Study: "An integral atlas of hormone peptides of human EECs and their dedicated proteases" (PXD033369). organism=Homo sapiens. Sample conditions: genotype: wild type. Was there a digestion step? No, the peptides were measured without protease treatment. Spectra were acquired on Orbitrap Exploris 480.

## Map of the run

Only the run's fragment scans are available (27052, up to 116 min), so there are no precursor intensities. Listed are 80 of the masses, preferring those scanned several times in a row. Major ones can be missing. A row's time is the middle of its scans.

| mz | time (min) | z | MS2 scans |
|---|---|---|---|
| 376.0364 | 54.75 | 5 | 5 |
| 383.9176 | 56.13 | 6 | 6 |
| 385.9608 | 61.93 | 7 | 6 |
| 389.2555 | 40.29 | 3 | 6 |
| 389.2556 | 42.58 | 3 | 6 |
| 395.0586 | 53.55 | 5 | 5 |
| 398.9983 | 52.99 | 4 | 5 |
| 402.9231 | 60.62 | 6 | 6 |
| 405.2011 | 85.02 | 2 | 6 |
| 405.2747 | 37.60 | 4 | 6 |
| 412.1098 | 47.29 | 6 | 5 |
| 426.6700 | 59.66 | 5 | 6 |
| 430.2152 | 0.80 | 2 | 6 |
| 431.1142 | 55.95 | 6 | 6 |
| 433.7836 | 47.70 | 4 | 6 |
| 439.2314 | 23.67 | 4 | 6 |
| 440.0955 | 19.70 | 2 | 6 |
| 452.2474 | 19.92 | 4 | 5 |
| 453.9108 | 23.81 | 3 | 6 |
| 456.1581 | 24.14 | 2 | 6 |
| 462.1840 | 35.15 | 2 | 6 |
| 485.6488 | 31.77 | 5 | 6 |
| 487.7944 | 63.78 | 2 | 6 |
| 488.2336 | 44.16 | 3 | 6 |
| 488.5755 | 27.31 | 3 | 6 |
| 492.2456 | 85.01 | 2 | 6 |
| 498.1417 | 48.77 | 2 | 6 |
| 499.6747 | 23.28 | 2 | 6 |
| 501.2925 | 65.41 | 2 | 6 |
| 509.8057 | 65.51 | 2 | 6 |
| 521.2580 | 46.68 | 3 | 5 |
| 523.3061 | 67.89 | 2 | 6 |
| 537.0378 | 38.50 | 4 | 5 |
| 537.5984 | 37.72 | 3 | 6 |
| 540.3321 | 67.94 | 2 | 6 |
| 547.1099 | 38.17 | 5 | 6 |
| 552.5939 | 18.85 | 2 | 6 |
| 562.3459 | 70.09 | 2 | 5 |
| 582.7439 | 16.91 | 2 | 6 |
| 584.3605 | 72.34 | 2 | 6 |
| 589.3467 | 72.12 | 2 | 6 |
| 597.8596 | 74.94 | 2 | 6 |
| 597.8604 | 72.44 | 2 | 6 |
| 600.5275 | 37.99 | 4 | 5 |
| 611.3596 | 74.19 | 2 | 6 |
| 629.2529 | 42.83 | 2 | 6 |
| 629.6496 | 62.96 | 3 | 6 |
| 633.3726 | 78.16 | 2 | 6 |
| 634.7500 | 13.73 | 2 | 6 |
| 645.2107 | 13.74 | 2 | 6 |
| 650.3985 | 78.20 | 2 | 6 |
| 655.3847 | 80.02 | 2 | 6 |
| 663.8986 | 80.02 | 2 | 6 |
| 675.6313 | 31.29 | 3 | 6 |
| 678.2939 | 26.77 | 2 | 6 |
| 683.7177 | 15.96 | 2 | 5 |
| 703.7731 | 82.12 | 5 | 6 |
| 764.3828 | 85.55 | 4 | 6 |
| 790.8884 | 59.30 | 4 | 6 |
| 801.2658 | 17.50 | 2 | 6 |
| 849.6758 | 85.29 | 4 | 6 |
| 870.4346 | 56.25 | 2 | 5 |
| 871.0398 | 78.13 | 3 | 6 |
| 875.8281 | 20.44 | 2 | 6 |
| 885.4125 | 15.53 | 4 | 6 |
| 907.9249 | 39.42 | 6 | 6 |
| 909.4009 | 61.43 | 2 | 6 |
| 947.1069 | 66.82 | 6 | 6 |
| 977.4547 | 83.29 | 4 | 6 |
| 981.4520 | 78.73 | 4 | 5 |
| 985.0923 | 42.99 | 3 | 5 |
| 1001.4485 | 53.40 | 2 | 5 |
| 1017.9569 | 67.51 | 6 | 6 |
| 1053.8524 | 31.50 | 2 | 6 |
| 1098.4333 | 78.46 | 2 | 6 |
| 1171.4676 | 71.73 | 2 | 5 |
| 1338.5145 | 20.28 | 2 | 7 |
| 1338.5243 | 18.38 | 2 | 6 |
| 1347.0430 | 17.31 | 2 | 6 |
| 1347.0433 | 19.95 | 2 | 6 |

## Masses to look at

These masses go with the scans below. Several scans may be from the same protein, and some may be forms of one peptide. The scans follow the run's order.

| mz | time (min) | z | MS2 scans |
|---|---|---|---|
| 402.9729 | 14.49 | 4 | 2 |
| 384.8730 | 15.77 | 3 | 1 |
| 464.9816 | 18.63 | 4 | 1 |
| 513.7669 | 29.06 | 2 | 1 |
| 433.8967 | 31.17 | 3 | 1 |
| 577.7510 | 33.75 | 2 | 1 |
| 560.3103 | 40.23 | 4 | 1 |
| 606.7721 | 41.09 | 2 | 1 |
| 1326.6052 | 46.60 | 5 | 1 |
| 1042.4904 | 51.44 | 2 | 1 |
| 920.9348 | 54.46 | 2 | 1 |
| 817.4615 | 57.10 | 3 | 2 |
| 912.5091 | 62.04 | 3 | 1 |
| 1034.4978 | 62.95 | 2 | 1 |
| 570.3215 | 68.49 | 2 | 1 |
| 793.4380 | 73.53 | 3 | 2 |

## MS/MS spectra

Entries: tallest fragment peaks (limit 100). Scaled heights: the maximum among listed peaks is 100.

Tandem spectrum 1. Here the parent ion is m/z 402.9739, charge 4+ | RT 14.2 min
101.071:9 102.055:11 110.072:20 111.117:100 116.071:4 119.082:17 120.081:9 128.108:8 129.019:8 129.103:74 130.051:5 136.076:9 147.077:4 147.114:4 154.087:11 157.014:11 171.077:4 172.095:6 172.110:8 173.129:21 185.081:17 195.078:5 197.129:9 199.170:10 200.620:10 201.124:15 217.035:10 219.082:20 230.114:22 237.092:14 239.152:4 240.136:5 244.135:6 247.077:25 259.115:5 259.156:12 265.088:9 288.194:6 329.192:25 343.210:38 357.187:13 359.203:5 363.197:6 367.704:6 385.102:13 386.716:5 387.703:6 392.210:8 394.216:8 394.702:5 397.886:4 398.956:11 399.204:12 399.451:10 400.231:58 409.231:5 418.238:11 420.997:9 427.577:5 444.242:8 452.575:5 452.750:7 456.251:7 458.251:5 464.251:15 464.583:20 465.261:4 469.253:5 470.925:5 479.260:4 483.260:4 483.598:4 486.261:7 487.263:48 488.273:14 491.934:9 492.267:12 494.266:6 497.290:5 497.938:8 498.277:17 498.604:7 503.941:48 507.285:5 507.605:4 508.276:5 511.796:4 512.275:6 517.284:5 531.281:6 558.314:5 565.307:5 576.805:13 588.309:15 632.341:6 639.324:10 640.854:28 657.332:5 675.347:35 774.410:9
Match: VTQKSYKVSTSGPRA, confident, 99%
Protein: Keratin, type II cytoskeletal 8 (KRT8, P05787) (or a close relative)
Matched peaks: y3 at 343.210; y3²⁺ at 172.110; y4 at 400.231; y4²⁺ at 200.620; y5 at 487.263; y5²⁺ at 244.135; y6 at 588.309; y7 at 675.347; y8 at 774.410; y8²⁺ at 387.703; y11²⁺ at 576.805; y12²⁺ at 640.854; y12³⁺ at 427.577; y14³⁺ at 503.941; b2 at 201.124; b7²⁺ at 418.238; b14³⁺ at 507.285; y5-H2O at 469.253; y7-H2O at 657.332; y12-NH3²⁺ at 632.341; b7-H2O²⁺ at 409.231; a2 at 173.129; imm(Q) at 101.071; imm(Y) at 136.076

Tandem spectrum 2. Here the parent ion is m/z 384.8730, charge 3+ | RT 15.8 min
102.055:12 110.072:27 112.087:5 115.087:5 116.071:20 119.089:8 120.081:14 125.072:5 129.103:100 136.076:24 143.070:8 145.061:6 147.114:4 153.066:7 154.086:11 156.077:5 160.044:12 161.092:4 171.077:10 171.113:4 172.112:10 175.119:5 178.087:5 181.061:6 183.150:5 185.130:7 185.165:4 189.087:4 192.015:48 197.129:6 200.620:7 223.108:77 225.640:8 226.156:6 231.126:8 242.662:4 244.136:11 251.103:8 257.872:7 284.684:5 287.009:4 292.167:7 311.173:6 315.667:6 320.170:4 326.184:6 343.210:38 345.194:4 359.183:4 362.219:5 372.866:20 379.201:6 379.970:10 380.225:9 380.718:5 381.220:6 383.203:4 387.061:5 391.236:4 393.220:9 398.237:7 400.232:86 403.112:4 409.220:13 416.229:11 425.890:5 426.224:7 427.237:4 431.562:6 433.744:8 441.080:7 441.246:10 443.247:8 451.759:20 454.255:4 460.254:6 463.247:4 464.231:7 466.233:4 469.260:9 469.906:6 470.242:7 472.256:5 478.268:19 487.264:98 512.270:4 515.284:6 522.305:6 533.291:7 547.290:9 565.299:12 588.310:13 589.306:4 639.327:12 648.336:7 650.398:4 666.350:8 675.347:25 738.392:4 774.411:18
Compared with scan 1, the neutral mass is about 456.27 Da lighter. Shared peaks include scan 1's y3, y4, y4²⁺, y5, y5²⁺, y6, y7 and y8.
Match: SYKVSTSGPRA, confident, 99%
Protein: Keratin, type II cytoskeletal 8 (KRT8, P05787) (or a close relative)
Matched peaks: y3 at 343.210; y4 at 400.232; y4²⁺ at 200.620; y5 at 487.264; y5²⁺ at 244.136; y6 at 588.310; y7 at 675.347; y8 at 774.411; y9²⁺ at 451.759; y10²⁺ at 533.291; b2 at 251.103; b3 at 379.201; b4 at 478.268; b5 at 565.299; b6 at 666.350; y3-NH3 at 326.184; y4-NH3 at 383.203; y5-H2O at 469.260; y5-NH3 at 470.242; y9-NH3²⁺ at 443.247; b4-H2O at 460.254; b4-NH3²⁺ at 231.126; b5-H2O at 547.290; b6-H2O at 648.336; a2 at 223.108; internal SG at 145.061; internal ST-CO at 161.092; internal ST-H2O at 171.077; internal ST at 189.087; internal YK at 292.167; internal YKV at 391.236; imm(R-NH3) at 112.087; imm(Y) at 136.076

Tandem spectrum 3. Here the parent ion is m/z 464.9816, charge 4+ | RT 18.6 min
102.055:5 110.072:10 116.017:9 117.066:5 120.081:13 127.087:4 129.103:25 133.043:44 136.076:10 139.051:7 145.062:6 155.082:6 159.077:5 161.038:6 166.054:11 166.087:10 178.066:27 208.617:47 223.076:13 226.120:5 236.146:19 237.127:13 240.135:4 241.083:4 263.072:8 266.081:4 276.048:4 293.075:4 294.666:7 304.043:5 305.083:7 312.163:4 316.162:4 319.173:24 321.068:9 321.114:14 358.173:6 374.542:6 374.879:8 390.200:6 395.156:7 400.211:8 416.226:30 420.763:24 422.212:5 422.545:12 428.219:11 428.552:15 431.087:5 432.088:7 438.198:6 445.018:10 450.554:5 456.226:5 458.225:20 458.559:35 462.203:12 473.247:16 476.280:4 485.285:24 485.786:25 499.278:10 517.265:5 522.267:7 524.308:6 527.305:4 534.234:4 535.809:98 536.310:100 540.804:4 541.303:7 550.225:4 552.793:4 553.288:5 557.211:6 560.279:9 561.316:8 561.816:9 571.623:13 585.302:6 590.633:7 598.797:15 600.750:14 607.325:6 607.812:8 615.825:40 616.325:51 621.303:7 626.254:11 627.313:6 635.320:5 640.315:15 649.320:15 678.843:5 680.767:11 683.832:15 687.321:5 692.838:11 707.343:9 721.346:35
Match: SGPRAFSSRSYTSGPGSR, confident, 99%
Protein: Keratin, type II cytoskeletal 8 (KRT8, P05787) (or a close relative)
Matched peaks: y3 at 319.173; y4 at 416.226; y4²⁺ at 208.617; y5 at 473.247; y5²⁺ at 237.127; y6 at 560.279; y12²⁺ at 621.303; y16³⁺ at 571.623; y17³⁺ at 590.633; b2 at 145.062; b6 at 616.325; b9³⁺ at 316.162; b10²⁺ at 517.265; b11²⁺ at 598.797; b12²⁺ at 649.320; b13²⁺ at 692.838; b14²⁺ at 721.346; y5-NH3 at 456.226; b12-H2O²⁺ at 640.315; b13-H2O²⁺ at 683.832; a2 at 117.066; imm(F) at 120.081; imm(Y) at 136.076

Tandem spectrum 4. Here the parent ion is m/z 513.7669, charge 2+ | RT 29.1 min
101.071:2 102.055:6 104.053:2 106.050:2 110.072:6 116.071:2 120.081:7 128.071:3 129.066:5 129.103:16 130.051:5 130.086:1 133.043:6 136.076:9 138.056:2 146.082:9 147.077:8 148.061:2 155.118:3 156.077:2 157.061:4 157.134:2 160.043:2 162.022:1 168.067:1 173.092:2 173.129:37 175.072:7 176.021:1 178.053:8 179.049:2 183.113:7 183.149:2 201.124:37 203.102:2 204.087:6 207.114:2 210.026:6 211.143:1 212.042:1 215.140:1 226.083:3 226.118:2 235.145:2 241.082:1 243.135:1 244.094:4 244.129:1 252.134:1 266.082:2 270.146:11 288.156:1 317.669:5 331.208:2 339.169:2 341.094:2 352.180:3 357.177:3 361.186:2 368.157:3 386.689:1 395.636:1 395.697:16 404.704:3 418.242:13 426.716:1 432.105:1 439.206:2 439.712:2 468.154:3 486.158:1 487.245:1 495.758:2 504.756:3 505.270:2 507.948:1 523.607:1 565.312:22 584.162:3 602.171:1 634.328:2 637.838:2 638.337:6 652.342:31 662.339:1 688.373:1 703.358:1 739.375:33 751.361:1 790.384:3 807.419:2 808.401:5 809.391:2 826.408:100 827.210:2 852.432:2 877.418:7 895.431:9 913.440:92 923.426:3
Match: ISSSSFSRVG, confident, 99%
Protein: Keratin, type II cytoskeletal 8 (KRT8, P05787) (or a close relative)
Matched peaks: y3 at 331.208; y4 at 418.242; y5 at 565.312; y6 at 652.342; y7 at 739.375; y8 at 826.408; y9 at 913.440; b2 at 201.124; b3 at 288.156; b8 at 852.432; b8²⁺ at 426.716; y6-H2O at 634.328; y6-H2O²⁺ at 317.669; y7-H2O²⁺ at 361.186; y8-H2O at 808.401; y8-H2O²⁺ at 404.704; y9-H2O at 895.431; b2-H2O at 183.113; b3-H2O at 270.146; b4-H2O at 357.177; a2 at 173.129; precursor-H2O²⁺ at 504.756; internal SS-CO at 147.077; internal SS-H2O at 157.061; internal SS at 175.072; imm(F) at 120.081

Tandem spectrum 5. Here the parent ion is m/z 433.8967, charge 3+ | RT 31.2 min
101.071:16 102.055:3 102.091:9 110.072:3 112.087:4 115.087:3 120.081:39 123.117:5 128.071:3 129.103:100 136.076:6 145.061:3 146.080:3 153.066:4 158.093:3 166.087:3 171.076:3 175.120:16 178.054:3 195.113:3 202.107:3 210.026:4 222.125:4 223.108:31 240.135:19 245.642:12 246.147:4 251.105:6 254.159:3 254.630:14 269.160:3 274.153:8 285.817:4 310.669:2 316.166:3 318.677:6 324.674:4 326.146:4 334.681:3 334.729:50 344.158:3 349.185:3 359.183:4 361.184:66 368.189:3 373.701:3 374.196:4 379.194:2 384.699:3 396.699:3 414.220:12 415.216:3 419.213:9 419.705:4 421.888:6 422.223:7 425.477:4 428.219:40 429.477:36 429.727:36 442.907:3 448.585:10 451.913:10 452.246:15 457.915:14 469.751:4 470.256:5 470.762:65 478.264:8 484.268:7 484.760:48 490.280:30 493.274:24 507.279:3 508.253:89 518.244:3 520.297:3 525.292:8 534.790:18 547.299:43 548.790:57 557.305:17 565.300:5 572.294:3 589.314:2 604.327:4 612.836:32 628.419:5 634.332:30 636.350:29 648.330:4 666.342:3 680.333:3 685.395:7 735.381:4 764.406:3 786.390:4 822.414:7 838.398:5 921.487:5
Against scan 2, the neutral mass is about 147.07 Da heavier. The peaks in common include that scan's b2, b3, b4, b5 and b6. Shifted by that mass, divided by the ion's charge: that scan's y3 to 490.280 (y4 here), y4 to 547.299 (y5 here), y4²⁺ to 274.153 (y5²⁺ here), y5 to 634.332 (y6 here), y6 to 735.381 (y7 here).
Match: SYKVSTSGPRAF, confident, 99%
Protein: Keratin, type II cytoskeletal 8 (KRT8, P05787) (or a close relative)
Matched peaks: y1 at 166.087; y4 at 490.280; y4²⁺ at 245.642; y5 at 547.299; y5²⁺ at 274.153; y6 at 634.332; y7 at 735.381; y7²⁺ at 368.189; y8 at 822.414; y9 at 921.487; y10²⁺ at 525.292; b2 at 251.105; b3 at 379.194; b4 at 478.264; b5 at 565.300; b6 at 666.342; y7-H2O²⁺ at 359.183; y9-H2O²⁺ at 452.246; b3-H2O at 361.184; b6-H2O at 648.330; b6-H2O²⁺ at 324.674; b8-H2O²⁺ at 396.699; a2 at 223.108; precursor-NH3³⁺ at 428.219; imm(R-NH3) at 112.087; imm(F) at 120.081; imm(Y) at 136.076

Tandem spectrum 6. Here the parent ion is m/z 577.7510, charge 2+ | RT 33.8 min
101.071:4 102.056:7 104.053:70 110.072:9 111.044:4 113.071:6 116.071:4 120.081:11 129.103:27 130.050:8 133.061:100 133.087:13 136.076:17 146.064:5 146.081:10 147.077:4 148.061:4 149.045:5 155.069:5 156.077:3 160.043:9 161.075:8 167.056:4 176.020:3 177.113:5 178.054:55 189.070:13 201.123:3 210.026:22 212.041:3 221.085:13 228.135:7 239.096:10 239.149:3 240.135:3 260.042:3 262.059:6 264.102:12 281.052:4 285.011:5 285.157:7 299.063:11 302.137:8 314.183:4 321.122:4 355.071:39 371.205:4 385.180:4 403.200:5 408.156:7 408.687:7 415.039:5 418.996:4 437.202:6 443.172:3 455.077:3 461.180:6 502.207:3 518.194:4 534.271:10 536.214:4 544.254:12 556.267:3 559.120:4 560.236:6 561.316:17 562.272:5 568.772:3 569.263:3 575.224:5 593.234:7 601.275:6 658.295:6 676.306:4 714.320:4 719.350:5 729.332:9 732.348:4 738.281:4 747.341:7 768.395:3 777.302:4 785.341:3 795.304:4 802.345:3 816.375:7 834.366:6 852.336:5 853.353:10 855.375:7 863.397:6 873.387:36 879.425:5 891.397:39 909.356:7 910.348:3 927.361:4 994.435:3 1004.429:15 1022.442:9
Match: GGLGGGYGGASGMGG, confident, 99%
Protein: Keratin, type II cytoskeletal 8 (KRT8, P05787) (or a close relative)
Matched peaks: y2 at 133.061; y3 at 264.102; y4 at 321.122; y5 at 408.156; y7 at 536.214; y8 at 593.234; y12 at 927.361; b3 at 228.135; b4 at 285.157; b9 at 676.306; b10 at 747.341; b11 at 834.366; b12 at 891.397; b13 at 1022.442; y6-H2O at 461.180; y8-H2O at 575.224; y9-H2O at 738.281; y10-H2O at 795.304; y11-H2O at 852.336; y12-H2O at 909.356; b7-H2O at 544.254; b8-H2O at 601.275; b9-H2O at 658.295; b10-H2O at 729.332; b11-H2O at 816.375; b12-H2O at 873.387; b13-H2O at 1004.429; a10 at 719.350; a12 at 863.397; internal GM-CO at 161.075; internal GM at 189.070; imm(M) at 104.053; imm(Y) at 136.076

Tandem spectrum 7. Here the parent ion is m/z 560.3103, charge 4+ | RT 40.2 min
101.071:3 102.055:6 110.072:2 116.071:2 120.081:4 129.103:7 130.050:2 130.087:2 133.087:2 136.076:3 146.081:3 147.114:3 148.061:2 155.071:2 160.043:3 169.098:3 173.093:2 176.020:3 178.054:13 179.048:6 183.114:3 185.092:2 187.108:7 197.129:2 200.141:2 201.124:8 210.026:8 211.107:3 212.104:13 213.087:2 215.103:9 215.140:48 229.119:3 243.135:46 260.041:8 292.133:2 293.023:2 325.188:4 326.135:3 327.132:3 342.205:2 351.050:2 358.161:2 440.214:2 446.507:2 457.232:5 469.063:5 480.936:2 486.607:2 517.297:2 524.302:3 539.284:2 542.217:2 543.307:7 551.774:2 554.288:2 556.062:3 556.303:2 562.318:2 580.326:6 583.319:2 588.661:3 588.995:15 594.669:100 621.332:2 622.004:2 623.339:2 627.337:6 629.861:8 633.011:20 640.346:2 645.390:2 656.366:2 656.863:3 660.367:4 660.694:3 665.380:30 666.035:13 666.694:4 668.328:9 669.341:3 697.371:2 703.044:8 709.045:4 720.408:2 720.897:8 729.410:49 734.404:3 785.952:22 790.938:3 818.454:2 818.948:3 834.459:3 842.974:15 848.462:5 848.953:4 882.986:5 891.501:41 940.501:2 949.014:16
Match: LEVDPNIQAVRTQEKEQIK, confident, 99%
Protein: Keratin, type II cytoskeletal 8 (KRT8, P05787) (or a close relative)
Matched peaks: y1 at 147.114; y4 at 517.297; y5 at 645.390; y9²⁺ at 580.326; y10²⁺ at 629.861; y11²⁺ at 665.380; y12²⁺ at 729.410; y12³⁺ at 486.607; y13²⁺ at 785.952; y13³⁺ at 524.302; y14²⁺ at 842.974; y14³⁺ at 562.318; y15²⁺ at 891.501; y15³⁺ at 594.669; y16²⁺ at 949.014; y16³⁺ at 633.011; y17³⁺ at 666.035; y18³⁺ at 709.045; b2 at 243.135; b3 at 342.205; b4 at 457.232; b5 at 554.288; b6 at 668.328; y1-H2O at 129.103; y1-NH3 at 130.087; y11-NH3²⁺ at 656.863; y12-H2O²⁺ at 720.408; y12-NH3²⁺ at 720.897; y14-NH3²⁺ at 834.459; y15-NH3²⁺ at 882.986; y16-NH3²⁺ at 940.501; a2 at 215.140; internal DP-CO at 185.092; internal VD-CO at 187.108; internal EV-CO at 201.124; internal EV-H2O at 211.107; internal PN at 212.104; internal DP at 213.087; internal VD at 215.103; internal EV at 229.119; internal PNI at 325.188; internal DPN at 327.132; internal DPNI at 440.214; imm(Q) at 101.071; imm(E) at 102.055

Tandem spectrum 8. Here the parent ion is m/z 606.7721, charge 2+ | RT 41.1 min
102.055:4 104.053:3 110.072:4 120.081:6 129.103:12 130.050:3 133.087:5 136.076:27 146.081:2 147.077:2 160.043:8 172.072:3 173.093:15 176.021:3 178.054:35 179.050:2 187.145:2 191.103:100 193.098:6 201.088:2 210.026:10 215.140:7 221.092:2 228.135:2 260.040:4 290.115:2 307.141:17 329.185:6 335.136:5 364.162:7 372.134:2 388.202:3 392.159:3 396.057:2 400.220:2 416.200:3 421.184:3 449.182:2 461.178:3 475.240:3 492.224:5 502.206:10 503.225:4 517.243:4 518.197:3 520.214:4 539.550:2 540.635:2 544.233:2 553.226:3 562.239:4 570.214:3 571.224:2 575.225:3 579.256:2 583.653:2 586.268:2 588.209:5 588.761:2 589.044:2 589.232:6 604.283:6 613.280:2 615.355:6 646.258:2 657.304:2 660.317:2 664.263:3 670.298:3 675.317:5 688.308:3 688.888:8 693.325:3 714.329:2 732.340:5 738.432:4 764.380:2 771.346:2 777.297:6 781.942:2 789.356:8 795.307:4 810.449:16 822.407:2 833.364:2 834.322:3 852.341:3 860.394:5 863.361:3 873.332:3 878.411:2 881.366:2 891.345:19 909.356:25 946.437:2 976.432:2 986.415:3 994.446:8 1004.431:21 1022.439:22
Match: GGGYGGASGMGGITA, confident, 99%
Protein: Keratin, type II cytoskeletal 8 (KRT8, P05787) (or a close relative)
Matched peaks: y2 at 191.103; y8 at 693.325; y11 at 878.411; b3 at 172.072; b4 at 335.136; b5 at 392.159; b6 at 449.182; b7 at 520.214; b9 at 664.263; b10 at 795.307; b11 at 852.341; b12 at 909.356; b13 at 1022.439; y2-H2O at 173.093; y5-H2O at 400.220; y8-H2O at 675.317; y11-H2O at 860.394; b7-H2O at 502.206; b8-H2O at 589.232; b9-H2O at 646.258; b10-H2O at 777.297; b11-H2O at 834.322; b12-H2O at 891.345; b13-H2O at 1004.431; a4 at 307.141; a5 at 364.162; a6 at 421.184; a7 at 492.224; a13 at 994.446; internal IT-CO at 187.145; internal GY-CO at 193.098; internal IT at 215.140; internal GY at 221.092; internal GGI at 228.135; internal GGIT at 329.185; imm(M) at 104.053; imm(Y) at 136.076

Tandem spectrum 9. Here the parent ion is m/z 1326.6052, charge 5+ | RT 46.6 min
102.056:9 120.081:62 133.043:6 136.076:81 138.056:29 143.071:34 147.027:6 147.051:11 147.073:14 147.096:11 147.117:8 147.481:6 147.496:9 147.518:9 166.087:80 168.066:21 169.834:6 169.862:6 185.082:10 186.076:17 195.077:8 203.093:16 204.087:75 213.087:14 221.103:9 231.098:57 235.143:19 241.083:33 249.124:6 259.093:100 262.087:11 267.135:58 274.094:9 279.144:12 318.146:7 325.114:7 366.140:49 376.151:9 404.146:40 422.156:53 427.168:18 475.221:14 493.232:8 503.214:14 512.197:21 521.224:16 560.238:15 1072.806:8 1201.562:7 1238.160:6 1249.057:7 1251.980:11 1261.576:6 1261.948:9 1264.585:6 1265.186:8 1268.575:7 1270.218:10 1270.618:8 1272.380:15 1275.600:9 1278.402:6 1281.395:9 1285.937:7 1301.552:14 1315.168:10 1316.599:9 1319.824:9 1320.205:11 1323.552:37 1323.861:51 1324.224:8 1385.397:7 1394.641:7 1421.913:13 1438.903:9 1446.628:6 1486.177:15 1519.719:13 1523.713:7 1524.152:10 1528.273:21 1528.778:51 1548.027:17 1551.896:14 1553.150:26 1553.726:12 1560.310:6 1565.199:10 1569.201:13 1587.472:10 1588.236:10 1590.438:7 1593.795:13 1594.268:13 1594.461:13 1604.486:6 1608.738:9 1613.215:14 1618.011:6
Match: unassigned

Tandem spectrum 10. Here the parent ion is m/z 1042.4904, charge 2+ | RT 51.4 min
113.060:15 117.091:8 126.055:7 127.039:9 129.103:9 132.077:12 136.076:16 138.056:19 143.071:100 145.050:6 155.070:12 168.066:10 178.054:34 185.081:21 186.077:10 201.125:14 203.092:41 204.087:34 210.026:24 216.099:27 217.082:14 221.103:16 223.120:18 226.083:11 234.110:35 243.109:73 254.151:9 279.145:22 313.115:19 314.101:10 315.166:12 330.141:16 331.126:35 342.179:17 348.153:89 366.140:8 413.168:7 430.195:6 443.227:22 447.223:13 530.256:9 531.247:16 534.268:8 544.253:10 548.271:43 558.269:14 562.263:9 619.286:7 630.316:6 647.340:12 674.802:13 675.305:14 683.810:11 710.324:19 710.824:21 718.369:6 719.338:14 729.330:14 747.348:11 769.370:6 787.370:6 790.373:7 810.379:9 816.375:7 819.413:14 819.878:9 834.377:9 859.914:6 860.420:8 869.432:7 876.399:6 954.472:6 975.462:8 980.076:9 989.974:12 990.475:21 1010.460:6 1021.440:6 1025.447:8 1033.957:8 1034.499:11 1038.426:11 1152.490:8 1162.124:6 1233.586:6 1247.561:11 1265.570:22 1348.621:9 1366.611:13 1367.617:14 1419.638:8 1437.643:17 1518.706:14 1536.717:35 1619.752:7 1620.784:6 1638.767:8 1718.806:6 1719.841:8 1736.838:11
Match: GGLGGGYGGASGM[Oxidation]GGITAVTVNQS, confident, 99%
Protein: Keratin, type II cytoskeletal 8 (KRT8, P05787) (or a close relative)
Matched peaks: y2 at 234.110; y3 at 348.153; y4 at 447.223; y5 at 548.271; y6 at 647.340; y7 at 718.369; y8 at 819.413; b5 at 342.179; b7 at 562.263; b8 at 619.286; b10 at 747.348; b11 at 834.377; b13 at 1038.426; b15 at 1152.490; b16 at 1265.570; b17 at 1366.611; b18 at 1437.643; b19 at 1536.717; b21 at 1736.838; y2-H2O at 216.099; y2-NH3 at 217.082; y3-H2O at 330.141; y3-NH3 at 331.126; y4-NH3 at 430.195; y5-H2O at 530.256; y5-NH3 at 531.247; y6-NH3 at 630.316; y13-NH3 at 1233.586; b7-H2O at 544.253; b10-H2O at 729.330; b11-H2O at 816.375; b16-H2O at 1247.561; b18-H2O at 1419.638; b19-H2O at 1518.706; b20-H2O at 1619.752; b21-H2O at 1718.806; a7 at 534.268; internal VT at 201.125; internal NQ at 243.109; internal TVN at 315.166; internal TVNQ at 443.227; imm(Y) at 136.076; b17 isotope at 1367.617

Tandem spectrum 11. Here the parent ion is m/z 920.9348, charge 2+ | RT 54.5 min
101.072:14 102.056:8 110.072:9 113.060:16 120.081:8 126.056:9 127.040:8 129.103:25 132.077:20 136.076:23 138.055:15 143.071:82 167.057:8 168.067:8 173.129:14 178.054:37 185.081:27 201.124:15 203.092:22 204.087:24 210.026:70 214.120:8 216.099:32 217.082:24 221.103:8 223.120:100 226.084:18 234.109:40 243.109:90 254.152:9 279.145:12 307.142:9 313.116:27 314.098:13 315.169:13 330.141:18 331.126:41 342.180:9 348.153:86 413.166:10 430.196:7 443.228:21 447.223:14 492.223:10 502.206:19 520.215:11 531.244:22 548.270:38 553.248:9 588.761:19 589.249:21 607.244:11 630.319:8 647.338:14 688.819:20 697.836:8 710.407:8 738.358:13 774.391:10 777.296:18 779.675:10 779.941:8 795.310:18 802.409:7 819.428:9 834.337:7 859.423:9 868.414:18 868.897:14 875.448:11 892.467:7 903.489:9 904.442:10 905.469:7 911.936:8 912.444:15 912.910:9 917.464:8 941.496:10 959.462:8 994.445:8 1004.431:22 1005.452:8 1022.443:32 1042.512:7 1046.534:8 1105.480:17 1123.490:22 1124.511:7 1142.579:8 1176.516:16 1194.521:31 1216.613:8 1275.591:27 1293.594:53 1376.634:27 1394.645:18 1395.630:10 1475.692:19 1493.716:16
Compared with scan 8, the neutral mass is about 628.33 Da heavier. The peaks in common include that scan's b7, b10 and b13. Shifted by that mass: scan 8's y2 to 819.428 (y8 here).
Match: GGGYGGASGMGGITAVTVNQS, confident, 99%
Protein: Keratin, type II cytoskeletal 8 (KRT8, P05787) (or a close relative)
Matched peaks: y2 at 234.109; y3 at 348.153; y4 at 447.223; y5 at 548.270; y6 at 647.338; y8 at 819.428; y11 at 1046.534; b7 at 520.215; b8 at 607.244; b10 at 795.310; b13 at 1022.443; b14 at 1123.490; b15 at 1194.521; b16 at 1293.594; b17 at 1394.645; b18 at 1493.716; y2-H2O at 216.099; y2-NH3 at 217.082; y3-H2O at 330.141; y3-NH3 at 331.126; y4-NH3 at 430.196; y5-NH3 at 531.244; y6-NH3 at 630.319; y8-NH3 at 802.409; y13-H2O at 1216.613; b7-H2O at 502.206; b10-H2O at 777.296; b13-H2O at 1004.431; b14-H2O at 1105.480; b15-H2O at 1176.516; b16-H2O at 1275.591; b17-H2O at 1376.634; b18-H2O at 1475.692; a7 at 492.223; a13 at 994.445; precursor-H2O²⁺ at 911.936; internal VT-CO at 173.129; internal VT at 201.124; internal VN at 214.120; internal NQ at 243.109; internal TVN at 315.169; internal VNQ at 342.180; internal TVNQ at 443.228; imm(Q) at 101.072; imm(Y) at 136.076; precursor-H2O²⁺ isotope at 912.444

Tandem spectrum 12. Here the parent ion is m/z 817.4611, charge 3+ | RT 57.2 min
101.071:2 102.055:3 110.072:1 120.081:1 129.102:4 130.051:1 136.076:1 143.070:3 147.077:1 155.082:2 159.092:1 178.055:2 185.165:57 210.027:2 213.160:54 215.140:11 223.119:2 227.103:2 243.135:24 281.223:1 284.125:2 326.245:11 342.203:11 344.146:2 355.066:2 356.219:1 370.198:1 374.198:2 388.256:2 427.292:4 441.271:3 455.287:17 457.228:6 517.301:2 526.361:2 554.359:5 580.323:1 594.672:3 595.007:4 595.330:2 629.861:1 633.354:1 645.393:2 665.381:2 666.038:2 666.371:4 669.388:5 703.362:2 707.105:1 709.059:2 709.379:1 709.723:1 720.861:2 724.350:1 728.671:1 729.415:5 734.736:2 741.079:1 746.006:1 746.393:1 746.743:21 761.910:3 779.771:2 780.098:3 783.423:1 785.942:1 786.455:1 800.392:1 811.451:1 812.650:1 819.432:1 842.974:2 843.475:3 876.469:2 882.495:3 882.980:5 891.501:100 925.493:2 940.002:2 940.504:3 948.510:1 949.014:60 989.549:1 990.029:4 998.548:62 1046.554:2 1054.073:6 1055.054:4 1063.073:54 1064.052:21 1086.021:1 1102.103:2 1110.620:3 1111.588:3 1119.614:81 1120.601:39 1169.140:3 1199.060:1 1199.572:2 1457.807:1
Against scan 7, the neutral mass is about 212.15 Da heavier. Recurring here: scan 7's y9²⁺, y10²⁺, y11²⁺, y12²⁺, y13²⁺, y14²⁺, y15²⁺ and y16²⁺. Shifted by that mass, divided by the ion's charge: scan 7's b2 to 455.287 (b4 here), b3 to 554.359 (b5 here), b4 to 669.388 (b6 here), y18³⁺ to 779.771 (y20³⁺ here).
Match: LVLEVDPNIQAVRTQEKEQIK, confident, 99%
Protein: Keratin, type II cytoskeletal 8 (KRT8, P05787) (or a close relative)
Matched peaks: y3 at 388.256; y4 at 517.301; y5 at 645.393; y9²⁺ at 580.323; y10²⁺ at 629.861; y11²⁺ at 665.381; y12 at 1457.807; y12²⁺ at 729.415; y13²⁺ at 785.942; y14²⁺ at 842.974; y15²⁺ at 891.501; y16²⁺ at 949.014; y17²⁺ at 998.548; y18²⁺ at 1063.073; y19²⁺ at 1119.614; y19³⁺ at 746.743; y20²⁺ at 1169.140; y20³⁺ at 779.771; b2 at 213.160; b3 at 326.245; b4 at 455.287; b5 at 554.359; b6 at 669.388; y1-H2O at 129.102; y15-H2O²⁺ at 882.495; y15-NH3²⁺ at 882.980; y16-H2O²⁺ at 940.002; y16-NH3²⁺ at 940.504; y17-H2O²⁺ at 989.549; y17-NH3²⁺ at 990.029; y18-H2O²⁺ at 1054.073; y19-H2O²⁺ at 1110.620; a2 at 185.165; a4 at 427.292; a5 at 526.361; precursor-H2O³⁺ at 811.451; internal LE-CO at 215.140; internal LE at 243.135; internal VLE at 342.203; internal EVD at 344.146; internal VLEV at 441.271; internal LEVD at 457.228; imm(Q) at 101.071; imm(E) at 102.055; y20³⁺ isotope at 780.098; y14²⁺ isotope at 843.475

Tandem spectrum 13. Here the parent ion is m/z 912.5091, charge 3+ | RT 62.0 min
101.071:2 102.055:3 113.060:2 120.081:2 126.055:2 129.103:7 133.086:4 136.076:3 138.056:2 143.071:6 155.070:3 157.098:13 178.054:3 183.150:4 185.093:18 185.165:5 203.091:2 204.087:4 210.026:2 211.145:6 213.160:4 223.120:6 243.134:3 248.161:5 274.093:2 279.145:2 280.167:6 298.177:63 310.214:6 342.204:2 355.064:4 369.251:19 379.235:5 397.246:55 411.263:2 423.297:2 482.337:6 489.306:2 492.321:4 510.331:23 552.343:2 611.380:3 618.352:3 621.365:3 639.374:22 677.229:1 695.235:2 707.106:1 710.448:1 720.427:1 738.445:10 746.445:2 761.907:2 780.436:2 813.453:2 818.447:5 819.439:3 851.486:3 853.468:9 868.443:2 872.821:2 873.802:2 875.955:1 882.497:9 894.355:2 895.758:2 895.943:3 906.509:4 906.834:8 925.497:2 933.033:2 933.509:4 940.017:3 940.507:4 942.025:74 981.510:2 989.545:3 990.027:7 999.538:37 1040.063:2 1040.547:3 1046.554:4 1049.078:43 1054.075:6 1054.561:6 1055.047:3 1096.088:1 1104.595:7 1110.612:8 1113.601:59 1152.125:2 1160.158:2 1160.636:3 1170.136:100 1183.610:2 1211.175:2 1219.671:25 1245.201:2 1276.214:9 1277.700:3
Match: SPLVLEVDPNIQAVRTQEKEQIKT, confident, 99%
Protein: Keratin, type II cytoskeletal 8 (KRT8, P05787) (or a close relative)
Matched peaks: y2 at 248.161; y4 at 489.306; y5 at 618.352; y6 at 746.445; y9 at 1104.595; y16²⁺ at 942.025; y17²⁺ at 999.538; y18²⁺ at 1049.078; y19²⁺ at 1113.601; y20²⁺ at 1170.136; y21²⁺ at 1219.671; y21³⁺ at 813.453; y22²⁺ at 1276.214; b2 at 185.093; b3 at 298.177; b4 at 397.246; b5 at 510.331; b6 at 639.374; b7 at 738.445; b8 at 853.468; y1-H2O at 102.055; y16-NH3²⁺ at 933.509; y18-H2O²⁺ at 1040.063; b3-H2O at 280.167; b4-H2O at 379.235; b5-H2O at 492.321; b6-H2O at 621.365; b7-H2O at 720.427; b10-H2O at 1046.554; a2 at 157.098; a4 at 369.251; a5 at 482.337; a6 at 611.380; a7 at 710.448; precursor-H2O³⁺ at 906.509; precursor-NH3³⁺ at 906.834; internal PL-CO at 183.150; internal LV-CO at 185.165; internal PL at 211.145; internal LV at 213.160; internal LE at 243.134; internal PLV at 310.214; internal VLE at 342.204; internal PLVL at 423.297; internal PLVLE at 552.343; imm(Q) at 101.071

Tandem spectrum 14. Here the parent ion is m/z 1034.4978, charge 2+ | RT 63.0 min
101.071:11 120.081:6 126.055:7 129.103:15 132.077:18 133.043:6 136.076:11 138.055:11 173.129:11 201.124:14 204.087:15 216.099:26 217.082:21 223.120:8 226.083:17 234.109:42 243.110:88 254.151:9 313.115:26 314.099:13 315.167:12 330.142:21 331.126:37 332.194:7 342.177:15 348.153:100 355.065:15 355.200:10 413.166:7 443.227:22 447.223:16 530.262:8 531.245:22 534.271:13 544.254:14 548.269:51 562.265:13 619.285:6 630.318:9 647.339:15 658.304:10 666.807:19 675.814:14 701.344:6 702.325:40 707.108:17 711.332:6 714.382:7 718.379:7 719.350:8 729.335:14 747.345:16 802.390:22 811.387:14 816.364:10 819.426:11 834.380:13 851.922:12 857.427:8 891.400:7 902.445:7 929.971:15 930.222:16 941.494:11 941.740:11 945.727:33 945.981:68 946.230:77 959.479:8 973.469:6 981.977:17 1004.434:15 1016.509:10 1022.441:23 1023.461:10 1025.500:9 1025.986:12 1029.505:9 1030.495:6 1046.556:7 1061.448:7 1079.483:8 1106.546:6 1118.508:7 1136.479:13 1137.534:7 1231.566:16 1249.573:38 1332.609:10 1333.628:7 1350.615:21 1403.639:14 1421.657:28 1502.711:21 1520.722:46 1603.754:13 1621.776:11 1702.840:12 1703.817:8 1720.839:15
Compared with scan 10, the neutral mass is about 15.99 Da lighter. Recurring here: scan 10's b11, y2, y3, y4, y5, y6, y7 and y8. Shifted by that mass: that scan's b13 to 1022.441, b16 to 1249.573, b17 to 1350.615, b18 to 1421.657, b19 to 1520.722.
Match: GGLGGGYGGASGMGGITAVTVNQS, confident, 99%
Protein: Keratin, type II cytoskeletal 8 (KRT8, P05787) (or a close relative)
Matched peaks: y2 at 234.109; y3 at 348.153; y4 at 447.223; y5 at 548.269; y6 at 647.339; y7 at 718.379; y8 at 819.426; y11 at 1046.556; b5 at 342.177; b7 at 562.265; b8 at 619.285; b10 at 747.345; b11 at 834.380; b12 at 891.400; b13 at 1022.441; b15 at 1136.479; b16 at 1249.573; b17 at 1350.615; b18 at 1421.657; b19 at 1520.722; b20 at 1621.776; b21 at 1720.839; y2-H2O at 216.099; y2-NH3 at 217.082; y3-H2O at 330.142; y3-NH3 at 331.126; y5-H2O at 530.262; y5-NH3 at 531.245; y6-NH3 at 630.318; y7-NH3 at 701.344; y8-NH3 at 802.390; b7-H2O at 544.254; b9-H2O at 658.304; b10-H2O at 729.335; b11-H2O at 816.364; b13-H2O at 1004.434; b14-H2O at 1061.448; b16-H2O at 1231.566; b17-H2O at 1332.609; b18-H2O at 1403.639; b19-H2O at 1502.711; b20-H2O at 1603.754; b21-H2O at 1702.840; a7 at 534.271; a10 at 719.350; precursor-H2O²⁺ at 1025.500; precursor-NH3²⁺ at 1025.986; internal VT-CO at 173.129; internal VT at 201.124; internal NQ at 243.110; internal TVN at 315.167; internal TVNQ at 443.227; imm(Q) at 101.071; imm(Y) at 136.076

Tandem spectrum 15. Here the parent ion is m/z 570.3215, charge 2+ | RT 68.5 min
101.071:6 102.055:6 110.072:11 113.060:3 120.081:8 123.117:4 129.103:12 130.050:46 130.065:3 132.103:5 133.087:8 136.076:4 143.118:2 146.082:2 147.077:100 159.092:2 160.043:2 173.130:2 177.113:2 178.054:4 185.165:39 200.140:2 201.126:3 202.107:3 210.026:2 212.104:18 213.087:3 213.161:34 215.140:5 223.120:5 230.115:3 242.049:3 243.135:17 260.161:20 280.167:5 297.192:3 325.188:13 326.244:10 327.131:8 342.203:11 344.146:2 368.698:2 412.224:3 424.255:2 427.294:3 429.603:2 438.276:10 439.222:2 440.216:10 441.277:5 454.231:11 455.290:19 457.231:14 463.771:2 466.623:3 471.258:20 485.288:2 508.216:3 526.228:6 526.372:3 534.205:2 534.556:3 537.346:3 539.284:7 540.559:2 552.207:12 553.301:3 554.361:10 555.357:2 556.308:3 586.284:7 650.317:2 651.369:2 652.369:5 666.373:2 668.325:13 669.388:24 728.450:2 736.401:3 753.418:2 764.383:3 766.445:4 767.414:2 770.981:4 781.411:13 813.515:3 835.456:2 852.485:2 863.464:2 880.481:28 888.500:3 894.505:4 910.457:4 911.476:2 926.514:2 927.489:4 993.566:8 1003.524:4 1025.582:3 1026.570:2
Compared with scan 12, the neutral mass is about 1310.73 Da lighter. Recurring here: scan 12's b2, b3, b4, b5 and b6. Shifted by that mass: that scan's y12 to 147.077 (y1 here).
Match: LVLEVDPNIQ, confident, 99%
Protein: Keratin, type II cytoskeletal 8 (KRT8, P05787) (or a close relative)
Matched peaks: y1 at 147.077; y2 at 260.161; y4 at 471.258; y5 at 586.284; y8 at 927.489; b2 at 213.161; b3 at 326.244; b4 at 455.290; b5 at 554.361; b6 at 669.388; b7 at 766.445; b8 at 880.481; b9 at 993.566; y1-NH3 at 130.050; y2-NH3 at 243.135; y4-NH3 at 454.231; y6-NH3 at 668.325; y8-NH3 at 910.457; b6-H2O at 651.369; b8-NH3 at 863.464; a2 at 185.165; a4 at 427.294; a8 at 852.485; internal PN at 212.104; internal DP at 213.087; internal PNI at 325.188; internal DPN at 327.131; internal VLE at 342.203; internal EVD at 344.146; internal DPNI at 440.216; internal LEVD at 457.231; imm(Q) at 101.071; imm(E) at 102.055

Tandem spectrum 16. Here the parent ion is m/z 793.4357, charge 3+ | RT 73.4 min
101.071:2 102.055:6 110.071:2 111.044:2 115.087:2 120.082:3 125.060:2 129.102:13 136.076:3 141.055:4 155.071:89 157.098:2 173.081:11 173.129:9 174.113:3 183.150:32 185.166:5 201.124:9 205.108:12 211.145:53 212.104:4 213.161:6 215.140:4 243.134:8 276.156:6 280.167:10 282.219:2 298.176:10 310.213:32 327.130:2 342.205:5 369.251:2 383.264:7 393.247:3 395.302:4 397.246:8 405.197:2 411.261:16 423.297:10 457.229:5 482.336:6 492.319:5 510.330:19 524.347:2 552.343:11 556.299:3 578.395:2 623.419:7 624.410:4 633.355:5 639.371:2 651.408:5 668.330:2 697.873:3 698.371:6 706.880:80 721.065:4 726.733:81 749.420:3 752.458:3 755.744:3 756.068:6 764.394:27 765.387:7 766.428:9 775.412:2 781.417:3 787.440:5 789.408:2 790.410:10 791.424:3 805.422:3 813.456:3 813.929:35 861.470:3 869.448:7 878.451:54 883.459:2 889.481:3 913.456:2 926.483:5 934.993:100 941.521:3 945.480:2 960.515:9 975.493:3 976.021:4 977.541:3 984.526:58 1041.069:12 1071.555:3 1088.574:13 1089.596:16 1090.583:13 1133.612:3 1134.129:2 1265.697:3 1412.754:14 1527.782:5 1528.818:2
Match: LSPLVLEVDPNIQAVRTQEKE, confident, 99%
Protein: Keratin, type II cytoskeletal 8 (KRT8, P05787) (or a close relative)
Matched peaks: y2 at 276.156; y3 at 405.197; y6 at 790.410; y7 at 889.481; y8 at 960.515; y9 at 1088.574; y12 at 1412.754; y12²⁺ at 706.880; y13 at 1527.782; y13²⁺ at 764.394; y14²⁺ at 813.929; y15²⁺ at 878.451; y16²⁺ at 934.993; y17²⁺ at 984.526; y18²⁺ at 1041.069; y19²⁺ at 1089.596; y19³⁺ at 726.733; y20³⁺ at 755.744; b2 at 201.124; b3 at 298.176; b4 at 411.261; b5 at 510.330; b6 at 623.419; b7 at 752.458; y9-NH3 at 1071.555; y12-H2O²⁺ at 697.873; y12-NH3²⁺ at 698.371; y14-NH3²⁺ at 805.422; y15-H2O²⁺ at 869.448; y16-NH3²⁺ at 926.483; y17-NH3²⁺ at 976.021; b3-H2O at 280.167; b4-H2O at 393.247; b5-H2O at 492.319; a2 at 173.129; a4 at 383.264; a5 at 482.336; precursor-H2O³⁺ at 787.440; internal PL-CO at 183.150; internal LV-CO at 185.166; internal PL at 211.145; internal PN at 212.104; internal LV at 213.161; internal LE-CO at 215.140; internal LE at 243.134; internal PLV at 310.213; internal DPN at 327.130; internal VLE at 342.205; internal SPLV at 397.246; internal PLVL at 423.297; internal LEVD at 457.229; internal PLVLE at 552.343; internal PLVLEV at 651.408; imm(Q) at 101.071; imm(E) at 102.055

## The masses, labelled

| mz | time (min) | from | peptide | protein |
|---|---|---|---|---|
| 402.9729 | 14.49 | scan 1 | VTQKSYKVSTSGPRA | KRT8 (or a close relative) |
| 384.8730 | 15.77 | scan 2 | SYKVSTSGPRA | KRT8 (or a close relative) |
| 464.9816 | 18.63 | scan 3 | SGPRAFSSRSYTSGPGSR | KRT8 (or a close relative) |
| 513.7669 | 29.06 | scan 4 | ISSSSFSRVG | KRT8 (or a close relative) |
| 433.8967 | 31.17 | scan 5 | SYKVSTSGPRAF | KRT8 (or a close relative) |
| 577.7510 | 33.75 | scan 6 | GGLGGGYGGASGMGG | KRT8 (or a close relative) |
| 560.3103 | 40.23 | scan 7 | LEVDPNIQAVRTQEKEQIK | KRT8 (or a close relative) |
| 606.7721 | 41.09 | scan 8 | GGGYGGASGMGGITA | KRT8 (or a close relative) |
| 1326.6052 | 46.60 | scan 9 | unknown | - |
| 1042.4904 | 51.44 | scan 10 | GGLGGGYGGASGM[Oxidation]GGITAVTVNQS | KRT8 (or a close relative) |
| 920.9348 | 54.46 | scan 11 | GGGYGGASGMGGITAVTVNQS | KRT8 (or a close relative) |
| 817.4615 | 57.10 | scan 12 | LVLEVDPNIQAVRTQEKEQIK | KRT8 (or a close relative) |
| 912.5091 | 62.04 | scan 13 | SPLVLEVDPNIQAVRTQEKEQIKT | KRT8 (or a close relative) |
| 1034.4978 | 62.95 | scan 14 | GGLGGGYGGASGMGGITAVTVNQS | KRT8 (or a close relative) |
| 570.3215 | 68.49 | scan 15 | LVLEVDPNIQ | KRT8 (or a close relative) |
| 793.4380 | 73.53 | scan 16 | LSPLVLEVDPNIQAVRTQEKE | KRT8 (or a close relative) |

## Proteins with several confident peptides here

- Scans 1, 2, 3, 4, 5, 6, 7, 8, 10, 11, 12, 13, 14, 15 and 16: 14 peptides of Keratin, type II cytoskeletal 8 (KRT8, P05787). These scans cover residues 5-42, 48-71 and 73-97 of its 483 residues.